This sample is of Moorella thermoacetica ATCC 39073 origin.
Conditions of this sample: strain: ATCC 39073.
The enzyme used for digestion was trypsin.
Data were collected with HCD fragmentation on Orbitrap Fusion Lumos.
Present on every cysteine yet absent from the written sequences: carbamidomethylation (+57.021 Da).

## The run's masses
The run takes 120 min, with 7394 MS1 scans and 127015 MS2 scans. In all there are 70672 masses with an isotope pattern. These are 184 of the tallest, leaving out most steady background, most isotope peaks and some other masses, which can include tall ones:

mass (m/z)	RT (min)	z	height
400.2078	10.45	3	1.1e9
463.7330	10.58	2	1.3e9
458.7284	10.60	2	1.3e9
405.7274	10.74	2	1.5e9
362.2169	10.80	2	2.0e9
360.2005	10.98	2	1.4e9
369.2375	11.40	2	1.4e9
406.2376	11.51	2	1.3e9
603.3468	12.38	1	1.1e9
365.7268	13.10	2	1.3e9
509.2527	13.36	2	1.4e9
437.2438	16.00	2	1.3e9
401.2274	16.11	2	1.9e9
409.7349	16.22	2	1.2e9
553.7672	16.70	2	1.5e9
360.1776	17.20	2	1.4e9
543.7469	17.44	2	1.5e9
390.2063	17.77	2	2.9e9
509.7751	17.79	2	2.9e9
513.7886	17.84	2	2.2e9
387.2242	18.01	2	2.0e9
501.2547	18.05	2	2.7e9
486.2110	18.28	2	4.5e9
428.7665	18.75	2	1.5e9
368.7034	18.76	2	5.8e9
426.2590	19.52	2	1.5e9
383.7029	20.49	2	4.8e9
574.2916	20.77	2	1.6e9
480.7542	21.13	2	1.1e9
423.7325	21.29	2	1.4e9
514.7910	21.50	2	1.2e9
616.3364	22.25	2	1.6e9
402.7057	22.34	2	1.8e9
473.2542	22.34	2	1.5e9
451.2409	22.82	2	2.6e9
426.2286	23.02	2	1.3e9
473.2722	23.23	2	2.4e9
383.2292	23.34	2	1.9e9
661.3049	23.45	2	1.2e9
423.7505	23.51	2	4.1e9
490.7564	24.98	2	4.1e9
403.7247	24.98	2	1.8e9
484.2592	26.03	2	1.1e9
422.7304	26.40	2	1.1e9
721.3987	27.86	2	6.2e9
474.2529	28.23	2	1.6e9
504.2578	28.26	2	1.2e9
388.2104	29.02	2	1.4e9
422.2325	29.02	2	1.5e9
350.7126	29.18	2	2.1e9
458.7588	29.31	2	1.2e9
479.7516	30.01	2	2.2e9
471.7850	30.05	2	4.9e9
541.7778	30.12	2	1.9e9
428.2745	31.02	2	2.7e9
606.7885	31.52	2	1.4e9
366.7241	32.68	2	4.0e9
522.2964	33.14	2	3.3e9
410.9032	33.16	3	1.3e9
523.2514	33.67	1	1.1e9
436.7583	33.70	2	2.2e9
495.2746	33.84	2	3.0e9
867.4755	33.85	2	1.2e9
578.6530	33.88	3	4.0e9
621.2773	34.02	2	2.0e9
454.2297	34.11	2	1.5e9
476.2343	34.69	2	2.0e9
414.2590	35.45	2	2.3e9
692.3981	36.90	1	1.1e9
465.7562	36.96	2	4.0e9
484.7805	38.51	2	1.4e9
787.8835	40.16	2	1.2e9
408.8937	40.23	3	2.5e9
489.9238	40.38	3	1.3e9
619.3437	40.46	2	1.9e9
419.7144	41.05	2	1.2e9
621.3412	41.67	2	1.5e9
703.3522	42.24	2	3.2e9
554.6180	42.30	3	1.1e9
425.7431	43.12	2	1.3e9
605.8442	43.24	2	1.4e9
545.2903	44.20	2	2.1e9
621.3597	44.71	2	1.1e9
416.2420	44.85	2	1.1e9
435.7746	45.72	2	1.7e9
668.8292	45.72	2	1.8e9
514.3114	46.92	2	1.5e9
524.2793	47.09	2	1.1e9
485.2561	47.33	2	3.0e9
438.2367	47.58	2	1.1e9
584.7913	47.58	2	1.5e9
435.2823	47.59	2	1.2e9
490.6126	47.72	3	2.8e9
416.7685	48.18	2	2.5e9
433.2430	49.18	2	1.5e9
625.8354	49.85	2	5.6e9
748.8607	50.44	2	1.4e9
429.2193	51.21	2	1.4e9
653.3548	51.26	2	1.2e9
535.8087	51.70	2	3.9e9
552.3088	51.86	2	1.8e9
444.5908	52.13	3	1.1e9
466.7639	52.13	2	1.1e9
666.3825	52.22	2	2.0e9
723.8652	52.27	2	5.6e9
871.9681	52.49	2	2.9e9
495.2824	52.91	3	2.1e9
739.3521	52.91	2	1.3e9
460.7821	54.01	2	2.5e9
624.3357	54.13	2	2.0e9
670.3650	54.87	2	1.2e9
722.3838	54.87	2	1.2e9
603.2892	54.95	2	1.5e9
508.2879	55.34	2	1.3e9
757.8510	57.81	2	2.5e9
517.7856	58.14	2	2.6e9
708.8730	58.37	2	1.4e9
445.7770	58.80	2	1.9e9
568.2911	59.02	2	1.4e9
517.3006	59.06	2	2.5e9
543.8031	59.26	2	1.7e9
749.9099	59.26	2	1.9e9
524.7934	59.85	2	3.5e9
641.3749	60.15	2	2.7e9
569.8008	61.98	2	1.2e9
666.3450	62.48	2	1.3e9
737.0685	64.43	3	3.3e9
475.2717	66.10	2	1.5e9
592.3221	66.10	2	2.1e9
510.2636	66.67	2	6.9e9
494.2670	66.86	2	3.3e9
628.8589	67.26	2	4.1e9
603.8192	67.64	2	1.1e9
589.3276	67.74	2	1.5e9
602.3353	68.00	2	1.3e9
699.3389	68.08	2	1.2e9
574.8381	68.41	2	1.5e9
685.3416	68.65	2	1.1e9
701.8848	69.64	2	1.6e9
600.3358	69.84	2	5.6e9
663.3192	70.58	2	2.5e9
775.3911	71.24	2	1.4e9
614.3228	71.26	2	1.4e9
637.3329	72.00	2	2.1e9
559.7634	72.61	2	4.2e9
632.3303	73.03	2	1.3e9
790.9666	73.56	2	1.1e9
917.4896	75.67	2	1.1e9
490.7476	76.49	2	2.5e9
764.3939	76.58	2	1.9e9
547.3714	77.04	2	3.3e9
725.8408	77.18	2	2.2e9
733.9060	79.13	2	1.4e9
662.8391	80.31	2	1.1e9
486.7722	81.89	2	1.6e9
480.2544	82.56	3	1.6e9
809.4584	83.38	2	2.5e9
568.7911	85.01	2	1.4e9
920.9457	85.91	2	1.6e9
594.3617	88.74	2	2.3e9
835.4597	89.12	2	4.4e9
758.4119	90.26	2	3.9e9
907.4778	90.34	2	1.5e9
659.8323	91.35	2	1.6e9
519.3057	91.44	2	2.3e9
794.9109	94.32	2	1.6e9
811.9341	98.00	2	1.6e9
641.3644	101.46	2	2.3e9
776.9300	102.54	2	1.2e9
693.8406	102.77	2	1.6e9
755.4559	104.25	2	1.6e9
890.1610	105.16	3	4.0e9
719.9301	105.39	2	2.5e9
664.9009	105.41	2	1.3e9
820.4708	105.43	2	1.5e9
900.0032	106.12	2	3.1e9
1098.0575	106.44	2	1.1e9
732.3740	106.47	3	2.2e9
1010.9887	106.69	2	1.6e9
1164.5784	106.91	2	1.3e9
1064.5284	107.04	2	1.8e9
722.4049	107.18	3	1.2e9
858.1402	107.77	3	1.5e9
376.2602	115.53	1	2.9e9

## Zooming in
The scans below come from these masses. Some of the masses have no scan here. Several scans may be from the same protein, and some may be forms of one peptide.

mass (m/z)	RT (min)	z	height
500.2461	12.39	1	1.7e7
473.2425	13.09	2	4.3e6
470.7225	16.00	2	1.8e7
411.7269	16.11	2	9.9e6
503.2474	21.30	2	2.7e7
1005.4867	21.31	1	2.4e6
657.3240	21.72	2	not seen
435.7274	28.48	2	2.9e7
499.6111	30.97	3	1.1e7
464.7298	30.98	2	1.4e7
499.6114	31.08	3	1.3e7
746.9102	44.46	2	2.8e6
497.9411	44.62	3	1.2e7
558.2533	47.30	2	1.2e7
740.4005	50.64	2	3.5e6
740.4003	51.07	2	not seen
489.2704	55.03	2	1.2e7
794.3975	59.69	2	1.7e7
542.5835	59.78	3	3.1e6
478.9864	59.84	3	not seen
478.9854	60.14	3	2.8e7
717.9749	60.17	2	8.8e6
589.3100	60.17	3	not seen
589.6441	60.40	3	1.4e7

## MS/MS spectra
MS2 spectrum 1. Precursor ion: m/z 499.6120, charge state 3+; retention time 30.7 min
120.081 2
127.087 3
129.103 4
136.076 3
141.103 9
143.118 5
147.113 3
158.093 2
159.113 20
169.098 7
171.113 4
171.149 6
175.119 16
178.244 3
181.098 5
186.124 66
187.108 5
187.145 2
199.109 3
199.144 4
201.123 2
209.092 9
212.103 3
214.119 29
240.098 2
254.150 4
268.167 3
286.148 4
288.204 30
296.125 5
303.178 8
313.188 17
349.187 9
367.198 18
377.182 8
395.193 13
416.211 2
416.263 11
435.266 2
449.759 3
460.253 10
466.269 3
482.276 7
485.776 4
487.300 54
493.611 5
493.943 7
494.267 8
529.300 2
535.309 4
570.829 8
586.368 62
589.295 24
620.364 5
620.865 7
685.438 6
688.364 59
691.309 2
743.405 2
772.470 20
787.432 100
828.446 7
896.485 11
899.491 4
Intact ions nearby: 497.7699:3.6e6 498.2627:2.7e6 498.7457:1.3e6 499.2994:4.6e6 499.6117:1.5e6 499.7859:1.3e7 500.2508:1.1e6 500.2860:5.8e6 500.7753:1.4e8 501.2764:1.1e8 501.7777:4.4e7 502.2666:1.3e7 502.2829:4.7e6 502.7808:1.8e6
Peak assignments:
  175.119 y1 +R
  743.405 y7
  485.776 y9²⁺ +AR
  535.309 y10²⁺ +V
  570.829 y11²⁺ +A
  620.364 y12²⁺ +V
  158.093 y1-NH3
  240.098 b2-H2O
  493.611 p-H2O³⁺
  493.943 p-H2O³⁺ 13C
  620.865 y12²⁺ 13C
First choice: QEVAVARPDGSLVR
Posterior probability: 90%
Alternatives: none
Source protein: Large ribosomal subunit assembly factor BipA (bipA, Q2RH95)
Likely interfering peptide: EPSVVAIQR [z=2] - y2 303.178, y3 416.263, y4 487.300, y5 586.368, y6 685.438, y7 772.470

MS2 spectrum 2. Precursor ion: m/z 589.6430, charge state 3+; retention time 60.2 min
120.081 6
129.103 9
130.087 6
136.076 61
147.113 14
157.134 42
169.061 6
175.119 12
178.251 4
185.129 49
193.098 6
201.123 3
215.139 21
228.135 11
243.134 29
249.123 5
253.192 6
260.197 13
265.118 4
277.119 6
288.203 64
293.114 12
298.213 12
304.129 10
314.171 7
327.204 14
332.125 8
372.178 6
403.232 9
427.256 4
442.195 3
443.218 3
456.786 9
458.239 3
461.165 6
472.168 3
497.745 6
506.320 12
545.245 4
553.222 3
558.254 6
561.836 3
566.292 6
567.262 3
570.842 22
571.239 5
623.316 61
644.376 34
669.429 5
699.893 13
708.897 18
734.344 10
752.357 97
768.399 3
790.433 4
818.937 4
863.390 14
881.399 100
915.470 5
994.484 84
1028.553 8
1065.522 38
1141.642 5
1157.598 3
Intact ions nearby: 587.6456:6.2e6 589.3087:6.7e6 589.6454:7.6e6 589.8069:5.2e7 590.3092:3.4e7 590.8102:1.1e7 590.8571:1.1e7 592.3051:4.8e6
Peak assignments:
  147.113 y1 +K
  260.197 y2 +I
  669.429 y6
  456.786 y8²⁺ +SR
  506.320 y9²⁺ +V
  570.842 y10²⁺ +E
  644.376 y11²⁺ +F
  708.897 y12²⁺ +E
  790.433 y13²⁺ +Y
  818.937 y14²⁺ +G
  129.103 y1-H2O
  130.087 y1-NH3
  561.836 y10-H2O²⁺
  699.893 y12-H2O²⁺
  169.061 b2-H2O
  332.125 b3-H2O
  461.165 b4-H2O
  298.213 AII internal
  120.081 Imm-F
  136.076 Imm-Y
First choice: EGYEFEVSRPQAIIK with an M+1 precursor
Posterior probability: 99%
Alternatives: none
Source protein: Large ribosomal subunit assembly factor BipA (bipA, Q2RH95)

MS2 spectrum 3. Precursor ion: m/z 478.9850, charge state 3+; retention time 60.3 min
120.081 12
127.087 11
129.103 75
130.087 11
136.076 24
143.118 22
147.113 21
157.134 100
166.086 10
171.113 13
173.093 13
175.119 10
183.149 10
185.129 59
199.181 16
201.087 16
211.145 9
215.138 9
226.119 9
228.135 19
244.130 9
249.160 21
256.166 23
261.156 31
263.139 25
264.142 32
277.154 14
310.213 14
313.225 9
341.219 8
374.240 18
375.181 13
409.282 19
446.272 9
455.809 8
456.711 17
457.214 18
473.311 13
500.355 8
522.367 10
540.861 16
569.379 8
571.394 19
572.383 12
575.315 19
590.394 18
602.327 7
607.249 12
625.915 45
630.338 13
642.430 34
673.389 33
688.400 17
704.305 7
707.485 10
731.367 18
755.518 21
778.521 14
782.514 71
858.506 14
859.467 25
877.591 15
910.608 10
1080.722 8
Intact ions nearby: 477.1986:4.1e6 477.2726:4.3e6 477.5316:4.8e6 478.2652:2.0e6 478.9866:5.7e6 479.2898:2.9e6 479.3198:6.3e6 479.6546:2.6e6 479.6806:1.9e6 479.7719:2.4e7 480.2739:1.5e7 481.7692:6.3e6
Peak assignments:
  147.113 y1 +K
  261.156 y2 +N
  374.240 y3 +I
  473.311 y4 +V
  572.383 y5 +V
  782.514 y7 +PI
  910.608 y8 +K
  455.809 y8²⁺
  1080.722 y10 +GL
  540.861 y10²⁺
  590.394 y11²⁺ +V
  625.915 y12²⁺ +A
  185.129 b2 +AL
  256.166 b3 +A
  129.103 y1-H2O
  130.087 y1-NH3
  244.130 y2-NH3
  157.134 a2
  228.135 AVG internal
  310.213 PIV internal
  341.219 LAVG internal
  409.282 PIVV internal
  522.367 PIVVI internal
First choice: ALAVGLKPIVVINK
Posterior probability: 99%
Alternatives: none
Source protein: Large ribosomal subunit assembly factor BipA (bipA, Q2RH95)
Likely interfering peptide: AEIAAILVR [z=2] - y1 175.119, b2 201.087, y4 500.355, y5 571.394, y6 642.430, y7 755.518

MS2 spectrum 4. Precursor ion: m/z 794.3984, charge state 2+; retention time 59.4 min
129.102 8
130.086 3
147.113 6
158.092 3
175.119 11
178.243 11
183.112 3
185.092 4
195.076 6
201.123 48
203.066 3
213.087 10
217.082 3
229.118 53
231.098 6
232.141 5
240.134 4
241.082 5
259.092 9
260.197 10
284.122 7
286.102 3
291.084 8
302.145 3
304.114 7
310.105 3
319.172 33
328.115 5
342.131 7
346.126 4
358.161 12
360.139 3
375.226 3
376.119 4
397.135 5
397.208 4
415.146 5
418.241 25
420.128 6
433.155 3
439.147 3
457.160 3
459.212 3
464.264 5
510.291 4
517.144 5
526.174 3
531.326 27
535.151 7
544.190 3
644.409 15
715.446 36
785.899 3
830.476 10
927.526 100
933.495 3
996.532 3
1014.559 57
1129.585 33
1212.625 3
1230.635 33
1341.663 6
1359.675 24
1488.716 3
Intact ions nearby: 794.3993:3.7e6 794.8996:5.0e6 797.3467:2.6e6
Peak assignments:
  175.119 y1 +R
  232.141 y2 +G
  319.172 y3 +S
  418.241 y4 +V
  531.326 y5 +L
  644.409 y6 +L
  715.446 y7 +A
  830.476 y8 +D
  927.526 y9 +P
  464.264 y9²⁺
  1014.559 y10 +S
  1129.585 y11 +D
  1230.635 y12 +T
  1359.675 y13 +E
  1488.716 y14 +E
  229.118 b2 +VE
  358.161 b3 +E
  459.212 b4 +T
  158.092 y1-NH3
  302.145 y3-NH3
  1212.625 y12-H2O
  1341.663 y13-H2O
  201.123 a2
  185.092 SP internal
  203.066 DS internal
  213.087 PD internal
  217.082 TD internal
  231.098 ET internal
  241.082 EE-H2O internal
  259.092 EE internal
  284.122 PDA internal
  286.102 TDS-H2O internal
  304.114 TDS internal
  328.115 ETD-H2O internal
  342.131 EET-H2O internal
  346.126 ETD internal
  360.139 EET internal
  397.208 PDAL internal
  415.146 DSPD internal
  433.155 ETDS internal
  510.291 PDALL internal
First choice: VEETDSPDALLVSGR
Posterior probability: 99%
Alternatives: none
Source protein: Large ribosomal subunit assembly factor BipA (bipA, Q2RH95)

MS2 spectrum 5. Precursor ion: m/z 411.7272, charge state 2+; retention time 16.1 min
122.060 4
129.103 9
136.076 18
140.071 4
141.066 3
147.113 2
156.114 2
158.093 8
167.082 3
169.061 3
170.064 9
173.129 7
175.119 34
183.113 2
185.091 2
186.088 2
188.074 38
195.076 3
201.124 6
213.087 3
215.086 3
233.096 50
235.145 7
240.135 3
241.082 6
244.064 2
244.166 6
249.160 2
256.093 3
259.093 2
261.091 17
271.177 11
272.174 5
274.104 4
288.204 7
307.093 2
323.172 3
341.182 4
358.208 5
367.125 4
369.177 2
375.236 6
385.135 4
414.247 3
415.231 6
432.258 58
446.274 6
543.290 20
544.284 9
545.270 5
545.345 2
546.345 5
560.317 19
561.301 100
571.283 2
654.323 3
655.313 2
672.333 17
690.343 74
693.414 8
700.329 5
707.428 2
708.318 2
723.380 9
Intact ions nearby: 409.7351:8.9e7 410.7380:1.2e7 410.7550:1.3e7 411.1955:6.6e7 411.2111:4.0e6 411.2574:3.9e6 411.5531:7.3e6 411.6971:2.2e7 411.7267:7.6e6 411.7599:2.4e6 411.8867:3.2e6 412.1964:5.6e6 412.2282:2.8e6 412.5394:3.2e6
Peak assignments:
  175.119 y1 +R
  288.204 y2 +I
  446.274 y4 +GT
  560.317 y5 +N
  723.380 y6 +Y
  158.093 y1-NH3
  271.177 y2-NH3
  543.290 y5-NH3
  235.145 a2
  136.076 Imm-Y
First choice: VYNGTIR
Posterior probability: 85%
Alternatives: none
Source protein: Large ribosomal subunit assembly factor BipA (bipA, Q2RH95)
Likely interfering peptide: MEEGSLR [z=2] - b2 261.091, y3 375.236, y4 432.258, y5 561.301, y6 690.343

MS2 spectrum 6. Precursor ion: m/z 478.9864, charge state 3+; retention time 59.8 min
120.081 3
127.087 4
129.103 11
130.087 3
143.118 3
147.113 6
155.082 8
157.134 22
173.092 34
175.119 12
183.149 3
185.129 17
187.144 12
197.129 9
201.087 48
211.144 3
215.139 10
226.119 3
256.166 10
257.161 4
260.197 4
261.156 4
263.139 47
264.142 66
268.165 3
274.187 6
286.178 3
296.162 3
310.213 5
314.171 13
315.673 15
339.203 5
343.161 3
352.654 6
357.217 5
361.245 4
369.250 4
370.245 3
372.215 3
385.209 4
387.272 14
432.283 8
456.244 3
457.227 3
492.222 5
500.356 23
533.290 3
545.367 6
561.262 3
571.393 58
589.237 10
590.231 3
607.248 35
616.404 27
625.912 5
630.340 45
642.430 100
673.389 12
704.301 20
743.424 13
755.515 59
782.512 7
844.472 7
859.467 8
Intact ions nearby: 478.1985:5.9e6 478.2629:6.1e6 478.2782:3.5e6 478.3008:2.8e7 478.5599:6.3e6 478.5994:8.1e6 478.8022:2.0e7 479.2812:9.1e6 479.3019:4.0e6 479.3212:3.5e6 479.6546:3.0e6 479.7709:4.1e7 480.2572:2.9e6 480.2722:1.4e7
The same precursor as scan 3 and at about the same time. The peaks in common include scan 3's b2, b3, y1, y2, y7 and y12²⁺.
Peak assignments:
  147.113 y1 +K
  261.156 y2 +N
  782.512 y7
  625.912 y12²⁺
  185.129 b2 +AL
  256.166 b3 +A
  129.103 y1-H2O
  130.087 y1-NH3
  357.217 y3-NH3
  157.134 a2
First choice: ALAVGLKPIVVINK
Posterior probability: 90%
Alternatives: none
Source protein: Large ribosomal subunit assembly factor BipA (bipA, Q2RH95)
Likely interfering peptide: AEIAAILVR [z=2] - y1 175.119, b2 201.087, y2 274.187, b3 314.171, b4 385.209, y3 387.272, b5 456.244, y4 500.356, y5 571.393, y6 642.430, y7 755.515

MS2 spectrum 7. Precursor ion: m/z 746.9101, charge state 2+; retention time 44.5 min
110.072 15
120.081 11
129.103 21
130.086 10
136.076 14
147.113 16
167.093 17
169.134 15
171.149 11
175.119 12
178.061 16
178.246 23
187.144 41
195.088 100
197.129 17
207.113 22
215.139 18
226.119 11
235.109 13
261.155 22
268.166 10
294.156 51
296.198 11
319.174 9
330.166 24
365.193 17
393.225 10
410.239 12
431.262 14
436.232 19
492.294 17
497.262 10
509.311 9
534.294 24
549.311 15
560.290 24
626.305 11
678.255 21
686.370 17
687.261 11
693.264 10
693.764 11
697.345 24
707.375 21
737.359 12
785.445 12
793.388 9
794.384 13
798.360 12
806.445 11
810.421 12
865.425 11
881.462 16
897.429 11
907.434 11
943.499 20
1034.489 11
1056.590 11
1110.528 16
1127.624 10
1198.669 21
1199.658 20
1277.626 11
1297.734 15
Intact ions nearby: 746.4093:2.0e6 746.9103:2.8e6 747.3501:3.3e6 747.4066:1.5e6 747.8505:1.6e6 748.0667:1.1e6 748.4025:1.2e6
Peak assignments:
  147.113 y1 +K
  261.155 y2 +N
  431.262 y4 +GL
  707.375 y6 +FE
  806.445 y7 +V
  943.499 y8 +H
  1056.590 y9 +L
  1127.624 y10 +A
  1198.669 y11 +A
  1297.734 y12 +V
  195.088 b2 +GH
  294.156 b3 +V
  365.193 b4 +A
  436.232 b5 +A
  549.311 b6 +L
  686.370 b7 +H
  785.445 b8 +V
  393.225 b8²⁺
  129.103 y1-H2O
  130.086 y1-NH3
  167.093 a2
  110.072 Imm-H
  120.081 Imm-F
First choice: GHVAALHVFEGLNK with an M+1 precursor
Posterior probability: 99%
Alternatives: none
Source protein: Large ribosomal subunit assembly factor BipA (bipA, Q2RH95)

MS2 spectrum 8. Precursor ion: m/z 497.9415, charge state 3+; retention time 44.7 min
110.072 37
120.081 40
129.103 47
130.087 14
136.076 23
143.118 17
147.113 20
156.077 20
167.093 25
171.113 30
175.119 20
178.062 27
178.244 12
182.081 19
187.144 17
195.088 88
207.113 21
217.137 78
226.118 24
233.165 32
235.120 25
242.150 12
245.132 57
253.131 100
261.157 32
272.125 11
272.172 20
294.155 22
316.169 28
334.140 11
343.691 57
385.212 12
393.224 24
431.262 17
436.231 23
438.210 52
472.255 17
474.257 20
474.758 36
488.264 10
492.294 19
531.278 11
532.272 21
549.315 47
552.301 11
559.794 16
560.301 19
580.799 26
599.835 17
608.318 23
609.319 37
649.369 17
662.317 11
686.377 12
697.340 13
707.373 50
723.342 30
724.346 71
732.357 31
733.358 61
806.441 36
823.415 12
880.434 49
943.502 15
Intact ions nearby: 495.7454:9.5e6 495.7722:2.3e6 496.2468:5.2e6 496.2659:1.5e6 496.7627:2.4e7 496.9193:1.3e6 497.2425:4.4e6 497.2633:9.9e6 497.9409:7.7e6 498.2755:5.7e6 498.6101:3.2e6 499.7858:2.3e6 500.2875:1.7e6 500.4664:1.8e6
Peak assignments:
  147.113 y1 +K
  261.157 y2 +N
  431.262 y4 +GL
  560.301 y5 +E
  707.373 y6 +F
  806.441 y7 +V
  943.502 y8 +H
  472.255 y8²⁺
  599.835 y11²⁺ +AAL
  649.369 y12²⁺ +V
  195.088 b2 +GH
  294.155 b3 +V
  436.231 b5 +AA
  549.315 b6 +L
  686.377 b7 +H
  343.691 b7²⁺
  393.224 b8²⁺ +V
  531.278 b10²⁺ +FE
  559.794 b11²⁺ +G
  129.103 y1-H2O
  130.087 y1-NH3
  167.093 a2
  242.150 VAA internal
  334.140 FEG internal
  110.072 Imm-H
  120.081 Imm-F
First choice: GHVAALHVFEGLNK
Posterior probability: 99%
Alternatives: none
Source protein: Large ribosomal subunit assembly factor BipA (bipA, Q2RH95)

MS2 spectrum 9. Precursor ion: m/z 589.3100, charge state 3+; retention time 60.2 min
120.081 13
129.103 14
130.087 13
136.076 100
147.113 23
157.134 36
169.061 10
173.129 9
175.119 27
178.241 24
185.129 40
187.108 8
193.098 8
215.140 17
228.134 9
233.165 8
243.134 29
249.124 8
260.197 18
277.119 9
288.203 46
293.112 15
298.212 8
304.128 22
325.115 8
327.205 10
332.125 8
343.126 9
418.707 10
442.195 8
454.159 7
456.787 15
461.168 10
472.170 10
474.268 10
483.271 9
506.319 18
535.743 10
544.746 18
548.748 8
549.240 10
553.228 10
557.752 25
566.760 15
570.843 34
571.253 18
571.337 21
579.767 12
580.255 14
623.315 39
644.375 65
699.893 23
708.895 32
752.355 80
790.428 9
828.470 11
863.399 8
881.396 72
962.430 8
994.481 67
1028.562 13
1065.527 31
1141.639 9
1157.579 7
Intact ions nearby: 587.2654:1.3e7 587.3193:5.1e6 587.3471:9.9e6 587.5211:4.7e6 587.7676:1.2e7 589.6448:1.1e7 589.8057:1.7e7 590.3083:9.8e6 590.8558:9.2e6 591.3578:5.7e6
Peak assignments:
  147.113 y1 +K
  260.197 y2 +I
  456.787 y8²⁺
  506.319 y9²⁺ +V
  570.843 y10²⁺ +E
  644.375 y11²⁺ +F
  708.895 y12²⁺ +E
  790.428 y13²⁺ +Y
  129.103 y1-H2O
  130.087 y1-NH3
  699.893 y12-H2O²⁺
  169.061 b2-H2O
  332.125 b3-H2O
  461.168 b4-H2O
  120.081 Imm-F
  136.076 Imm-Y
First choice: EGYEFEVSRPQAIIK
Posterior probability: 99%
Alternatives: none
Source protein: Large ribosomal subunit assembly factor BipA (bipA, Q2RH95)
Likely interfering peptide: LALEEGYDLR [z=2] - y1 175.119, b2 185.129, y2 288.203, b3 298.212, y5 623.315, y6 752.355, y7 881.396, y8 994.481, y9 1065.527

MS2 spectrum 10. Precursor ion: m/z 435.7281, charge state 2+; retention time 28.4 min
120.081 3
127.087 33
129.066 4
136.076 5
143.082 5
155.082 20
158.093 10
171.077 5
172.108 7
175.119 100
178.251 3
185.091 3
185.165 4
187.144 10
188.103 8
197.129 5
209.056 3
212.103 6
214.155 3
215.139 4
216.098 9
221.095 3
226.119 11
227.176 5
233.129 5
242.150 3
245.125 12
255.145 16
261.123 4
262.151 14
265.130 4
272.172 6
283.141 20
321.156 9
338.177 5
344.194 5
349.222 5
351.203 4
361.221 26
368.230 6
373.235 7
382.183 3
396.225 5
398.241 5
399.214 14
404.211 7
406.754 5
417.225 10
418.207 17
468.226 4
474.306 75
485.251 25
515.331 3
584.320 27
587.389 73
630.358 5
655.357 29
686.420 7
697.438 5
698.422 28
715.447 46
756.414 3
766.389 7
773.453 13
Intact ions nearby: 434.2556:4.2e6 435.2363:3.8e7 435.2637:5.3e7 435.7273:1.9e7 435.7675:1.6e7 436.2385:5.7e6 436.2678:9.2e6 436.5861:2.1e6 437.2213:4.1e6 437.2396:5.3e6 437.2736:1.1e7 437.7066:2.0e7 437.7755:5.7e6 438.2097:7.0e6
Peak assignments:
  175.119 y1 +R
  485.251 y3 +FY
  584.320 y4 +V
  655.357 y5 +A
  216.098 b2 +NT
  158.093 y1-NH3
  321.156 y2-NH3
  468.226 y3-NH3
  188.103 a2
  120.081 Imm-F
  136.076 Imm-Y
First choice: NTAVFYR
Posterior probability: 99%
Alternatives: none
Source protein: Large ribosomal subunit assembly factor BipA (bipA, Q2RH95)
Likely interfering peptide: GPQILVSR [z=2] - b2 155.082, y2 262.151, b3 283.141, y3 361.221, b4 396.225, y4 474.306, y5 587.389, y6 715.447

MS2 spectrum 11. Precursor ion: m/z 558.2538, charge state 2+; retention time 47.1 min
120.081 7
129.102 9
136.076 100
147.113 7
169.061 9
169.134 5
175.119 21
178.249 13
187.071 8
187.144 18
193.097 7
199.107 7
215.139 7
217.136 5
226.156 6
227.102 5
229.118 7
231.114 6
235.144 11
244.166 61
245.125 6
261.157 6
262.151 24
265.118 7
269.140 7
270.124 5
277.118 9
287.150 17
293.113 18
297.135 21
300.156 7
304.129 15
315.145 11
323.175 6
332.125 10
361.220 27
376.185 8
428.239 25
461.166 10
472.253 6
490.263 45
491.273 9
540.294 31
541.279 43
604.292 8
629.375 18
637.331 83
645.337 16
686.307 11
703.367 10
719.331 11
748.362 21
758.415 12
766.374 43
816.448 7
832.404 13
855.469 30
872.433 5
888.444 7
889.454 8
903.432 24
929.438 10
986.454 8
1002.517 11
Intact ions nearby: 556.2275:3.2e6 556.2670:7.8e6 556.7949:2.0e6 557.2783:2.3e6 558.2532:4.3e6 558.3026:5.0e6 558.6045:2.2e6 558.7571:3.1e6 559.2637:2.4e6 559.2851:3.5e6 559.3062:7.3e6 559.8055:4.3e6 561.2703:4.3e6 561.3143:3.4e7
Peak assignments:
  175.119 y1 +R
  262.151 y2 +S
  361.220 y3 +V
  490.263 y4 +E
  637.331 y5 +F
  766.374 y6 +E
  929.438 y7 +Y
  986.454 y8 +G
  187.071 b2 +EG
  245.125 y2-NH3
  472.253 y4-H2O
  748.362 y6-H2O
  169.061 b2-H2O
  332.125 b3-H2O
  461.166 b4-H2O
  229.118 EV internal
  265.118 YE-CO internal
  277.118 EF internal
  293.113 YE internal
  376.185 FEV internal
  120.081 Imm-F
  136.076 Imm-Y
First choice: EGYEFEVSR
Posterior probability: 99%
Alternatives: none
Source protein: Large ribosomal subunit assembly factor BipA (bipA, Q2RH95)

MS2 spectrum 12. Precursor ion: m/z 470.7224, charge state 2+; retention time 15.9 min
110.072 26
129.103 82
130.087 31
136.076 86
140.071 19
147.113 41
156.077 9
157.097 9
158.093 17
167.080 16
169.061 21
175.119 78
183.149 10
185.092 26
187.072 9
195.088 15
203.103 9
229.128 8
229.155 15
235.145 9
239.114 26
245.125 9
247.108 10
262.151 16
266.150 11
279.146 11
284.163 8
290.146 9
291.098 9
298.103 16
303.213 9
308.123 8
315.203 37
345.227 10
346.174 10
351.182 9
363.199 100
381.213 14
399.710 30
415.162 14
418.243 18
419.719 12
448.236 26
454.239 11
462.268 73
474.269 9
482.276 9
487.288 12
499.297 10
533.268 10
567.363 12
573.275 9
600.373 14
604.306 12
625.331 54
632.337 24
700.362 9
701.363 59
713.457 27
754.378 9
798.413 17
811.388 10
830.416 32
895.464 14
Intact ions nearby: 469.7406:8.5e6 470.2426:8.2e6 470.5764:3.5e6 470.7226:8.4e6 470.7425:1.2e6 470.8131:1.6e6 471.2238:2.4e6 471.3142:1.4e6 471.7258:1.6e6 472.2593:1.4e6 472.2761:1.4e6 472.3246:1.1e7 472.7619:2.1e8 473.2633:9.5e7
Peak assignments:
  175.119 y1 +R
  262.151 y2 +S
  363.199 y3 +T
  462.268 y4 +V
  625.331 y5 +Y
  754.378 y6 +E
  811.388 y7 +G
  187.072 b2 +EG
  158.093 y1-NH3
  245.125 y2-NH3
  346.174 y3-NH3
  169.061 b2-H2O
  298.103 b3-H2O
  136.076 Imm-Y
First choice: EGEYVTSR
Posterior probability: 99%
Alternatives: none
Source protein: Large ribosomal subunit assembly factor BipA (bipA, Q2RH95)
Likely interfering peptide: ETPSVPPPADDRK [z=3] - y1 147.113, y2 303.213, y3 418.243, y4 533.268, y5 604.306, y6 701.363, y7 798.413, y8 895.464

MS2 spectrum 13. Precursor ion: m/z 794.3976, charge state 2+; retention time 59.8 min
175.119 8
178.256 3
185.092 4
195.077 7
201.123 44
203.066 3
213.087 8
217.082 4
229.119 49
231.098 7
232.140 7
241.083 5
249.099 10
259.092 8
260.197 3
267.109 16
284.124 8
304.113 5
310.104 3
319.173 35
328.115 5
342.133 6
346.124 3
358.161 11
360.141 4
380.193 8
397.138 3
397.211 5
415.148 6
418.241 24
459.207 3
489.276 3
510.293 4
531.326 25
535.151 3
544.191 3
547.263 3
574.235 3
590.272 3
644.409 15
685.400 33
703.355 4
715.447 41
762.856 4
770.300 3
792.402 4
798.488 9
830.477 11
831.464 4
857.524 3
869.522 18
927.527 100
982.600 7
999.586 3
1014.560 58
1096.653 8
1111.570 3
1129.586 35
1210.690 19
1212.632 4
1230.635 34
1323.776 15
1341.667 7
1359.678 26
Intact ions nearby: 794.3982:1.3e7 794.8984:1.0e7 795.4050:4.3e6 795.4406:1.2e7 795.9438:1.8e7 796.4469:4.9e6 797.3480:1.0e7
Same precursor as scan 4 and at about the same time. The peaks in common include scan 4's y6, y7, y8, y9, y10, y11, y12 and y13.
Peak assignments:
  175.119 y1 +R
  232.140 y2 +G
  319.173 y3 +S
  418.241 y4 +V
  531.326 y5 +L
  644.409 y6 +L
  715.447 y7 +A
  830.477 y8 +D
  927.527 y9 +P
  1014.560 y10 +S
  1129.586 y11 +D
  1230.635 y12 +T
  1359.678 y13 +E
  229.119 b2 +VE
  358.161 b3 +E
  459.207 b4 +T
  574.235 b5 +D
  1111.570 y11-H2O
  1212.632 y12-H2O
  1341.667 y13-H2O
  201.123 a2
  185.092 SP internal
  203.066 DS internal
  213.087 PD internal
  217.082 TD internal
  231.098 ET internal
  241.083 EE-H2O internal
  259.092 EE internal
  284.124 PDA internal
  304.113 TDS internal
  328.115 ETD-H2O internal
  342.133 EET-H2O internal
  346.124 ETD internal
  360.141 EET internal
  397.211 PDAL internal
  415.148 DSPD internal
  510.293 PDALL internal
First choice: VEETDSPDALLVSGR
Posterior probability: 99%
Alternatives: none
Source protein: Large ribosomal subunit assembly factor BipA (bipA, Q2RH95)

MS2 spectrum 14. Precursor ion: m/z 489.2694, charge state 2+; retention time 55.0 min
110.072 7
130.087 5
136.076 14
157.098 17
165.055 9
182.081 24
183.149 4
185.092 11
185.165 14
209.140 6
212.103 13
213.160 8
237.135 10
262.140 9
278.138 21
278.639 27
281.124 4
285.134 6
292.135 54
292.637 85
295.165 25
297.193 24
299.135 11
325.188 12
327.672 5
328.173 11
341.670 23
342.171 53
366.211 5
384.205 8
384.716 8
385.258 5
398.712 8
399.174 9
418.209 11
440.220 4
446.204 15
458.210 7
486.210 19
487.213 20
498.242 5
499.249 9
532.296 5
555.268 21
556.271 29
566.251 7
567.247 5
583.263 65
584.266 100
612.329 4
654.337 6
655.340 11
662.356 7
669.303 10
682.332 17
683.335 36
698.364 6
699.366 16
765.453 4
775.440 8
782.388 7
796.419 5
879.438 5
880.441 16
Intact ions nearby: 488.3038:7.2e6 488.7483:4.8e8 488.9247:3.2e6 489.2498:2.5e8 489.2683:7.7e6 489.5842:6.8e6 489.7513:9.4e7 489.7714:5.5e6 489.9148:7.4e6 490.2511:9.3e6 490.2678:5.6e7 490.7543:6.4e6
Peak assignments:
  662.356 y6
  775.440 y7 +L
  130.087 y1-NH3
  185.092 b2-H2O
First choice: TTLVDGMLK
Posterior probability: 90%
Alternatives: none
Source protein: Large ribosomal subunit assembly factor BipA (bipA, Q2RH95)

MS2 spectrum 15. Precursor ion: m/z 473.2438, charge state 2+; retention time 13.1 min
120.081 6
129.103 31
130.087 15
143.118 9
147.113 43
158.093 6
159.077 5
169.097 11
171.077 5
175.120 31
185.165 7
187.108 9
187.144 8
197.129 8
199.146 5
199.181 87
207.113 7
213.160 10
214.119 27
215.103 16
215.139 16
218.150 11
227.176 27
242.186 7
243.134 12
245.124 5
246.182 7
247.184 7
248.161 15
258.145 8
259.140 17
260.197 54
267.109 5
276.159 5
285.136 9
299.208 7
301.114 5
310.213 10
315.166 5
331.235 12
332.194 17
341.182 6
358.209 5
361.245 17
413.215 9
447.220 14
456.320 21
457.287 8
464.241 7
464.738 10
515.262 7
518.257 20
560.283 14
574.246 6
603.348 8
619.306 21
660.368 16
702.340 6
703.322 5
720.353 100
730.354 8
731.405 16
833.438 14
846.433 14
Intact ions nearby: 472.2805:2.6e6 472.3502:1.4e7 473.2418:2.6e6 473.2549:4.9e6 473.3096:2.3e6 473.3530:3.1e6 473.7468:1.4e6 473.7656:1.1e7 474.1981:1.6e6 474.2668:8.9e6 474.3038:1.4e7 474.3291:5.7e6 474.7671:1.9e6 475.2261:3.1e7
Peak assignments:
  147.113 y1 +K
  276.159 y2 +E
  413.215 y3 +H
  560.283 y4 +F
  129.103 y1-H2O
  130.087 y1-NH3
  258.145 y2-H2O
  515.262 b5-H2O
  245.124 a3
  464.241 p-H2O²⁺
  464.738 p-NH3²⁺
  120.081 Imm-F
First choice: QSGIFHEK
Posterior probability: 90%
Alternatives: none
Source protein: Large ribosomal subunit assembly factor BipA (bipA, Q2RH95)
Likely interfering peptide: IITTADNAK [z=2] - y2 218.150, b2 227.176, y3 332.194, y4 447.220, y5 518.257, y6 619.306, y7 720.353, y8 833.438

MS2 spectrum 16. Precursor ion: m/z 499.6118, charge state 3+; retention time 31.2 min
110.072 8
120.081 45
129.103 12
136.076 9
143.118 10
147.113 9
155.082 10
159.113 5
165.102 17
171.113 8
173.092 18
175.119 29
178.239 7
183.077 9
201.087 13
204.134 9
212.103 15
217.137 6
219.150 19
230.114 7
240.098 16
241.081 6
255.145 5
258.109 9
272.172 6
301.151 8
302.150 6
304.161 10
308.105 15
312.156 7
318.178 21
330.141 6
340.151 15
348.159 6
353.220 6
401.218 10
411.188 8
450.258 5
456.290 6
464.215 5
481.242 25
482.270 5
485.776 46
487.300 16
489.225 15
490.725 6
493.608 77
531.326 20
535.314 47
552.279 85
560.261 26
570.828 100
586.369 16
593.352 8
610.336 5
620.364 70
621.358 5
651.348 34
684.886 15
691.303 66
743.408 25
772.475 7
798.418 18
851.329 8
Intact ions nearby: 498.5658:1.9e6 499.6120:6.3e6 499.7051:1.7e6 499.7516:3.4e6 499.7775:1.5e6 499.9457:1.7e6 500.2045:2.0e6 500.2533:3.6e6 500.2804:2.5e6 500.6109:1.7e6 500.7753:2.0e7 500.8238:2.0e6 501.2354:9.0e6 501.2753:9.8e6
The same precursor as scan 1 and at about the same time. Shared peaks include that scan's y1, y7, y9²⁺, y10²⁺, y11²⁺ and y12²⁺.
Peak assignments:
  175.119 y1 +R
  531.326 y5
  743.408 y7 +PD
  450.258 y8²⁺ +R
  485.776 y9²⁺ +A
  535.314 y10²⁺ +V
  570.828 y11²⁺ +A
  620.364 y12²⁺ +V
  684.886 y13²⁺ +E
  258.109 b2 +QE
  456.290 y4-H2O
  240.098 b2-H2O
  241.081 b2-NH3
  340.151 b3-NH3
  411.188 b4-NH3
  230.114 a2
  493.608 p-H2O³⁺
  143.118 VA-CO internal
  171.113 VA internal
First choice: QEVAVARPDGSLVR
Posterior probability: 99%
Alternatives: none
Source protein: Large ribosomal subunit assembly factor BipA (bipA, Q2RH95)
Likely interfering peptide: EAFVAYNGK [z=2] - y1 147.113, b2 201.087, y2 204.134, y3 318.178, b3 348.159, y4 481.242, y5 552.279, y6 651.348, y7 798.418

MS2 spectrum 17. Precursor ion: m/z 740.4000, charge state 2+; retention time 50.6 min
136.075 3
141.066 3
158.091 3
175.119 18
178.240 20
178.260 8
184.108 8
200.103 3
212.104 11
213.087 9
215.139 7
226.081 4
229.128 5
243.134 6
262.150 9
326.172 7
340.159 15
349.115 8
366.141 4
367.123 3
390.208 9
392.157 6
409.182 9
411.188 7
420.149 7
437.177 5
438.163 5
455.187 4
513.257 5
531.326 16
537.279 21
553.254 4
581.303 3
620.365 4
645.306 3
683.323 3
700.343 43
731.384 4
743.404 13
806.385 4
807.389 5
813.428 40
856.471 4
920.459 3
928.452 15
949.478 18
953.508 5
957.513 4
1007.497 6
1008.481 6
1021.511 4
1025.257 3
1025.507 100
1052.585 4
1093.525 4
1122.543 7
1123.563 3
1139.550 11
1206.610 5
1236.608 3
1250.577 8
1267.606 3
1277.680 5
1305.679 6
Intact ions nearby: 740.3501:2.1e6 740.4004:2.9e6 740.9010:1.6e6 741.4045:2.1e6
Against scan 16, this peptide measures about 17.03 Da lighter. The peaks in common include scan 16's y1, y5, y7 and y12²⁺.
Peak assignments:
  175.119 y1 +R
  531.326 y5
  743.404 y7 +PD
  620.365 y12²⁺
  411.188 b4
  581.303 b6 +VA
  949.478 b9 +RPD
  1093.525 b11 +GS
  1206.610 b12 +L
  1305.679 b13 +V
  158.091 y1-NH3
  953.508 y9-NH3
  1052.585 y10-NH3
  213.087 a2
  1277.680 a13
  731.384 p-H2O²⁺
First choice: (-17.03)-QEVAVARPDGSLVR
Posterior probability: 99%
Alternatives: none
Source protein: Large ribosomal subunit assembly factor BipA (bipA, Q2RH95)

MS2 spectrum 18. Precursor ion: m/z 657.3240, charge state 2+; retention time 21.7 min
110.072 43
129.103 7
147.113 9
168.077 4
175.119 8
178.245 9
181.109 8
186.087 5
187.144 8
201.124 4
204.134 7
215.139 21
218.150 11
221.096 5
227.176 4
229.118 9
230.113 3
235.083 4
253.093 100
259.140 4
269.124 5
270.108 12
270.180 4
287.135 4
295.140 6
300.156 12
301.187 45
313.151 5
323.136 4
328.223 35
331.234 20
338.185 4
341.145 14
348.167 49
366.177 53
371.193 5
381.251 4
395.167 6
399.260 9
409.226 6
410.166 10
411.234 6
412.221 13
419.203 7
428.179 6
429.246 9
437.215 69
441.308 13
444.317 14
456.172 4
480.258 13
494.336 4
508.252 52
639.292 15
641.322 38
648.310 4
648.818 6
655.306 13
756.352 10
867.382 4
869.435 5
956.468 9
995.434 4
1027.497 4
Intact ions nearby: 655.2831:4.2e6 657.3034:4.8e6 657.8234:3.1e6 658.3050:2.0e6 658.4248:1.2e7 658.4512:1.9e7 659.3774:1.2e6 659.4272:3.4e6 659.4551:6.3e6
Peak assignments:
  147.113 y1 +K
  204.134 y2 +G
  301.187 y3 +P
  429.246 y4 +Q
  641.322 y6 +PD
  756.352 y7 +D
  869.435 y8 +L
  956.468 y9 +S
  1027.497 y10 +A
  186.087 b2 +QG
  287.135 b3 +T
  129.103 y1-H2O
  411.234 y4-H2O
  412.221 y4-NH3
  168.077 b2-H2O
  269.124 b3-H2O
  270.108 b3-NH3
  341.145 b4-NH3
  428.179 b5-NH3
  655.306 b7-H2O
  867.382 b9-H2O
  259.140 a3
  648.310 p-H2O²⁺
  230.113 GTA internal
  456.172 DPDQ internal
First choice: QGTASLDPDQPGK
Posterior probability: 99%
Alternatives: none
Source protein: Large ribosomal subunit assembly factor BipA (bipA, Q2RH95)

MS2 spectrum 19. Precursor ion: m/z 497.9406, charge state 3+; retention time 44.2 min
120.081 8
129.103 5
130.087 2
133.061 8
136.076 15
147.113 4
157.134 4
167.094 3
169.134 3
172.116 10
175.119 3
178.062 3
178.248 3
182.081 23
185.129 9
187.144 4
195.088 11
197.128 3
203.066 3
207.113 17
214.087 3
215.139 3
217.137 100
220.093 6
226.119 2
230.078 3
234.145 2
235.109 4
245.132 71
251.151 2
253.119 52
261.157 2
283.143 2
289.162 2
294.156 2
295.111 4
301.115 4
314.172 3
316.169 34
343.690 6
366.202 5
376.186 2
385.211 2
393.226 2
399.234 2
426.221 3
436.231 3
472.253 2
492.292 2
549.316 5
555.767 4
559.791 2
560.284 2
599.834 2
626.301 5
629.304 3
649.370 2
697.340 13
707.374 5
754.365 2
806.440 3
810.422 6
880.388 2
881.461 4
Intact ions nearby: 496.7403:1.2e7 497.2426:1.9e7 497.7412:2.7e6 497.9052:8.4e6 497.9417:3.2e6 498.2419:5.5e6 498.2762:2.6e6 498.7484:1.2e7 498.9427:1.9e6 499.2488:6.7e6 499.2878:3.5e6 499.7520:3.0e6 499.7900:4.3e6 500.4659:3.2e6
The same precursor as scan 8 and at about the same time. Shared peaks include scan 8's b11²⁺, y1, y2, y6, y7, y8²⁺, y11²⁺ and y12²⁺.
Peak assignments:
  147.113 y1 +K
  261.157 y2 +N
  707.374 y6
  806.440 y7 +V
  472.253 y8²⁺ +H
  599.834 y11²⁺ +AAL
  649.370 y12²⁺ +V
  195.088 b2 +GH
  294.156 b3 +V
  436.231 b5 +AA
  549.316 b6 +L
  343.690 b7²⁺ +H
  393.226 b8²⁺ +V
  559.791 b11²⁺ +FEG
  129.103 y1-H2O
  130.087 y1-NH3
  167.094 a2
  120.081 Imm-F
First choice: GHVAALHVFEGLNK
Posterior probability: 90%
Alternatives: none
Source protein: Large ribosomal subunit assembly factor BipA (bipA, Q2RH95)

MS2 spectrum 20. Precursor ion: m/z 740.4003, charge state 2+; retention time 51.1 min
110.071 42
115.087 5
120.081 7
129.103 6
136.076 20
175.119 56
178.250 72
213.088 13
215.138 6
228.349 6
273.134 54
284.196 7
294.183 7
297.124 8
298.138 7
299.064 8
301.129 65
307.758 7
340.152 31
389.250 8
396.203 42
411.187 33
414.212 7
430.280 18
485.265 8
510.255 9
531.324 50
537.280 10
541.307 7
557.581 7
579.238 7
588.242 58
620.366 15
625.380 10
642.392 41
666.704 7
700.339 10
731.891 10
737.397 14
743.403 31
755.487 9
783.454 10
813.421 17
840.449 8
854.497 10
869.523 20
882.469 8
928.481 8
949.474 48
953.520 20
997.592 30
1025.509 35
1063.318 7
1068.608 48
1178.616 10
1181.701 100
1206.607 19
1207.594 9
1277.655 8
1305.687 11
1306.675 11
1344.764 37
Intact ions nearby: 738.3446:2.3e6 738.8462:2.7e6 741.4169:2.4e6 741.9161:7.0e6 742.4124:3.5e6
The same precursor as scan 17 and at about the same time. Shared peaks include scan 17's b4, b9, b12, b13, y1, y5, y7 and y12²⁺.
Peak assignments:
  175.119 y1 +R
  531.324 y5
  743.403 y7 +PD
  620.366 y12²⁺
  340.152 b3 +(-17.03)-QEV
  411.187 b4 +A
  510.255 b5 +V
  737.397 b7 +AR
  949.474 b9 +PD
  1206.607 b12 +GSL
  1305.687 b13 +V
  882.469 y8-NH3
  953.520 y9-NH3
  213.088 a2
  1178.616 a12
  731.891 p-NH3²⁺
First choice: (-17.03)-QEVAVARPDGSLVR
Posterior probability: 99%
Alternatives: none
Source protein: Large ribosomal subunit assembly factor BipA (bipA, Q2RH95)

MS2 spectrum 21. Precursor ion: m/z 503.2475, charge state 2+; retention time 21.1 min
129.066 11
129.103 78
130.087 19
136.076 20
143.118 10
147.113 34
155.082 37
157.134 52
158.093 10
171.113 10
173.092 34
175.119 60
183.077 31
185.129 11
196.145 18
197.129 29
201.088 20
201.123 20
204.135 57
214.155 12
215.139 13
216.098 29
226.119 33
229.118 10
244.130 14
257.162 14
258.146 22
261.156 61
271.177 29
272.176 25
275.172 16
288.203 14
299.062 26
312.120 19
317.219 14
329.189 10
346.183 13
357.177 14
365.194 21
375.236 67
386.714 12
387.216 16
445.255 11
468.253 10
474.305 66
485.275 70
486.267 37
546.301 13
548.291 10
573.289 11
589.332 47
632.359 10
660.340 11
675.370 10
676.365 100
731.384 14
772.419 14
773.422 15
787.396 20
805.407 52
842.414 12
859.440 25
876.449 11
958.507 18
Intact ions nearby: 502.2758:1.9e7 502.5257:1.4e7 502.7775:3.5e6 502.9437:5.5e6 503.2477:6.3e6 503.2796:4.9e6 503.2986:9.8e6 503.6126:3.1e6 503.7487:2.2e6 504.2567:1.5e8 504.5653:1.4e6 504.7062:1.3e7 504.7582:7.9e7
Peak assignments:
  175.119 y1 +R
  288.203 y2 +L
  375.236 y3 +S
  474.305 y4 +V
  589.332 y5 +D
  676.365 y6 +S
  805.407 y7 +E
  876.449 y8 +A
  201.088 b2 +EA
  158.093 y1-NH3
  271.177 y2-NH3
  787.396 y7-H2O
  183.077 b2-H2O
  312.120 b3-H2O
  173.092 a2
First choice: EAESDVSLR
Posterior probability: 99%
Alternatives: none
Source protein: Large ribosomal subunit assembly factor BipA (bipA, Q2RH95)

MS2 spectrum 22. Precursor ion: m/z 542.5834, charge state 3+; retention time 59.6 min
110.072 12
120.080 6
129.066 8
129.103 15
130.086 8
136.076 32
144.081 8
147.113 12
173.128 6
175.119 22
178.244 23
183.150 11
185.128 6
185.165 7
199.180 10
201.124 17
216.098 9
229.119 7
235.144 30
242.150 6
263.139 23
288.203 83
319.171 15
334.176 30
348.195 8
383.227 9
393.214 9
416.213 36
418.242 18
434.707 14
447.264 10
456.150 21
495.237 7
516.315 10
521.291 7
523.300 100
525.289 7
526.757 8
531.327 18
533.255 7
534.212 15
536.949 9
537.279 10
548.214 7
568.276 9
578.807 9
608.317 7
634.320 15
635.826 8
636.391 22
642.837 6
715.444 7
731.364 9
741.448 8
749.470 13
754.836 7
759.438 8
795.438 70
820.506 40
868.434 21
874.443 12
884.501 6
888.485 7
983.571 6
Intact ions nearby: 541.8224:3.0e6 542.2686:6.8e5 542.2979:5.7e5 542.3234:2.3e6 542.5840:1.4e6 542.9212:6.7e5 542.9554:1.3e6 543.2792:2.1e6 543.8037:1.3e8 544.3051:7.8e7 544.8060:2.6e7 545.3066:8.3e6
Against scan 4, this peptide measures about 37.95 Da heavier. Shared peaks include that scan's b2, y1, y3, y4, y5 and y7.
Peak assignments:
  175.119 y1 +R
  319.171 y3 +SG
  418.242 y4 +V
  531.327 y5 +L
  715.444 y7 +AL
  526.757 y10²⁺ +SPD(+37.95)
  229.119 b2 +VE
  754.836 y14-H2O²⁺
  201.124 a2
First choice: VEETDSPDALLVSGR and a calcium ion in place of two protons (+37.947 Da), position not fixed by the fragments
Posterior probability: 75%
Alternatives: none
Source protein: Large ribosomal subunit assembly factor BipA (bipA, Q2RH95), if the peptide is right

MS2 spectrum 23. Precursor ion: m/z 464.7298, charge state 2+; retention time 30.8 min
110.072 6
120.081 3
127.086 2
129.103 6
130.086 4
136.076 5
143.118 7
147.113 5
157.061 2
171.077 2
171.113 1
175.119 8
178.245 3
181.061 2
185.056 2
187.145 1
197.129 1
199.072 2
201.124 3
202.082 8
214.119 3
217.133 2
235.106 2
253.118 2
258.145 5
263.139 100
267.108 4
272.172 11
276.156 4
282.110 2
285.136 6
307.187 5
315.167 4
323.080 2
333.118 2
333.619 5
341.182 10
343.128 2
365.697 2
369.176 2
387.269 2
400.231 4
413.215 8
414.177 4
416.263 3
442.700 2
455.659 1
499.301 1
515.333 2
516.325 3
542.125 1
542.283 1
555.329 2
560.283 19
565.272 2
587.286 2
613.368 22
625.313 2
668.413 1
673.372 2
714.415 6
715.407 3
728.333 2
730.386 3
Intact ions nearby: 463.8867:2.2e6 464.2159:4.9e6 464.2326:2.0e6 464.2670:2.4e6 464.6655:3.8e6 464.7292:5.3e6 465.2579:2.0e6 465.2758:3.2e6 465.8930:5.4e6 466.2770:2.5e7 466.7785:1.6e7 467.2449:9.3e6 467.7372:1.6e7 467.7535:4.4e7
Against scan 15, this peptide measures about 17.03 Da lighter. Recurring here: that scan's y1, y2, y3 and y4.
Peak assignments:
  147.113 y1 +K
  276.156 y2 +E
  413.215 y3 +H
  560.283 y4 +F
  673.372 y5 +I
  730.386 y6 +G
  365.697 y6²⁺
  199.072 b2 +(-17.03)-QS
  369.176 b4 +GI
  129.103 y1-H2O
  130.086 y1-NH3
  258.145 y2-H2O
  181.061 b2-H2O
  171.077 a2
  341.182 a4
  110.072 Imm-H
  120.081 Imm-F
First choice: (-17.03)-QSGIFHEK
Posterior probability: 99%
Alternatives: none
Source protein: Large ribosomal subunit assembly factor BipA (bipA, Q2RH95)
Likely interfering peptide: GGVTPELVR [z=2] - y1 175.119, b3 214.119, b4 315.167, y3 387.269, y5 613.368, y6 714.415

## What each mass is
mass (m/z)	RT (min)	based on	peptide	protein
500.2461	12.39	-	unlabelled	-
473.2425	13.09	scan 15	QSGIFHEK	bipA
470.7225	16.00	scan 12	EGEYVTSR	bipA
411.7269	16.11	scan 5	VYNGTIR	bipA
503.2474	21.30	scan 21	EAESDVSLR	bipA
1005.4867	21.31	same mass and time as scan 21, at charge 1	EAESDVSLR	bipA
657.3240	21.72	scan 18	QGTASLDPDQPGK	bipA
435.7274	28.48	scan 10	NTAVFYR	bipA
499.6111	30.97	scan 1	QEVAVARPDGSLVR	bipA
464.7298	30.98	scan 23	(-17.03)-QSGIFHEK	bipA
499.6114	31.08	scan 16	QEVAVARPDGSLVR	bipA
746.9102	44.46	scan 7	GHVAALHVFEGLNK with an M+1 precursor	bipA
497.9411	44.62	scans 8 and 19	GHVAALHVFEGLNK	bipA
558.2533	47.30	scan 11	EGYEFEVSR	bipA
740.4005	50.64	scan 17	(-17.03)-QEVAVARPDGSLVR	bipA
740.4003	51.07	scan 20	(-17.03)-QEVAVARPDGSLVR	bipA
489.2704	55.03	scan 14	TTLVDGMLK	bipA
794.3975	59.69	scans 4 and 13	VEETDSPDALLVSGR	bipA
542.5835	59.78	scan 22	VEETDSPDALLVSGR with a calcium ion in place of two protons (+37.947 Da) (unlocalised) (uncertain)	bipA, if the peptide is right
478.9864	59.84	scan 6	ALAVGLKPIVVINK	bipA
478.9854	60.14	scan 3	ALAVGLKPIVVINK	bipA
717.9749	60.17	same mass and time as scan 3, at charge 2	ALAVGLKPIVVINK	bipA
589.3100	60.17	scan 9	EGYEFEVSRPQAIIK	bipA
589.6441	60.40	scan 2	EGYEFEVSRPQAIIK with an M+1 precursor	bipA

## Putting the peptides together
- Scans 1, 2, 3, 4, 5, 6, 7, 8, 9, 10, 11, 12, 13, 14, 15, 16, 17, 18, 19, 20, 21 and 23: 13 peptides of Large ribosomal subunit assembly factor BipA (bipA, Q2RH95). These scans cover residues 20-36, 61-67, 117-130, 170-182, 227-233, 236-263, 323-330, 339-362 and 377-391 of its 592 residues. Scan 22 may belong here too.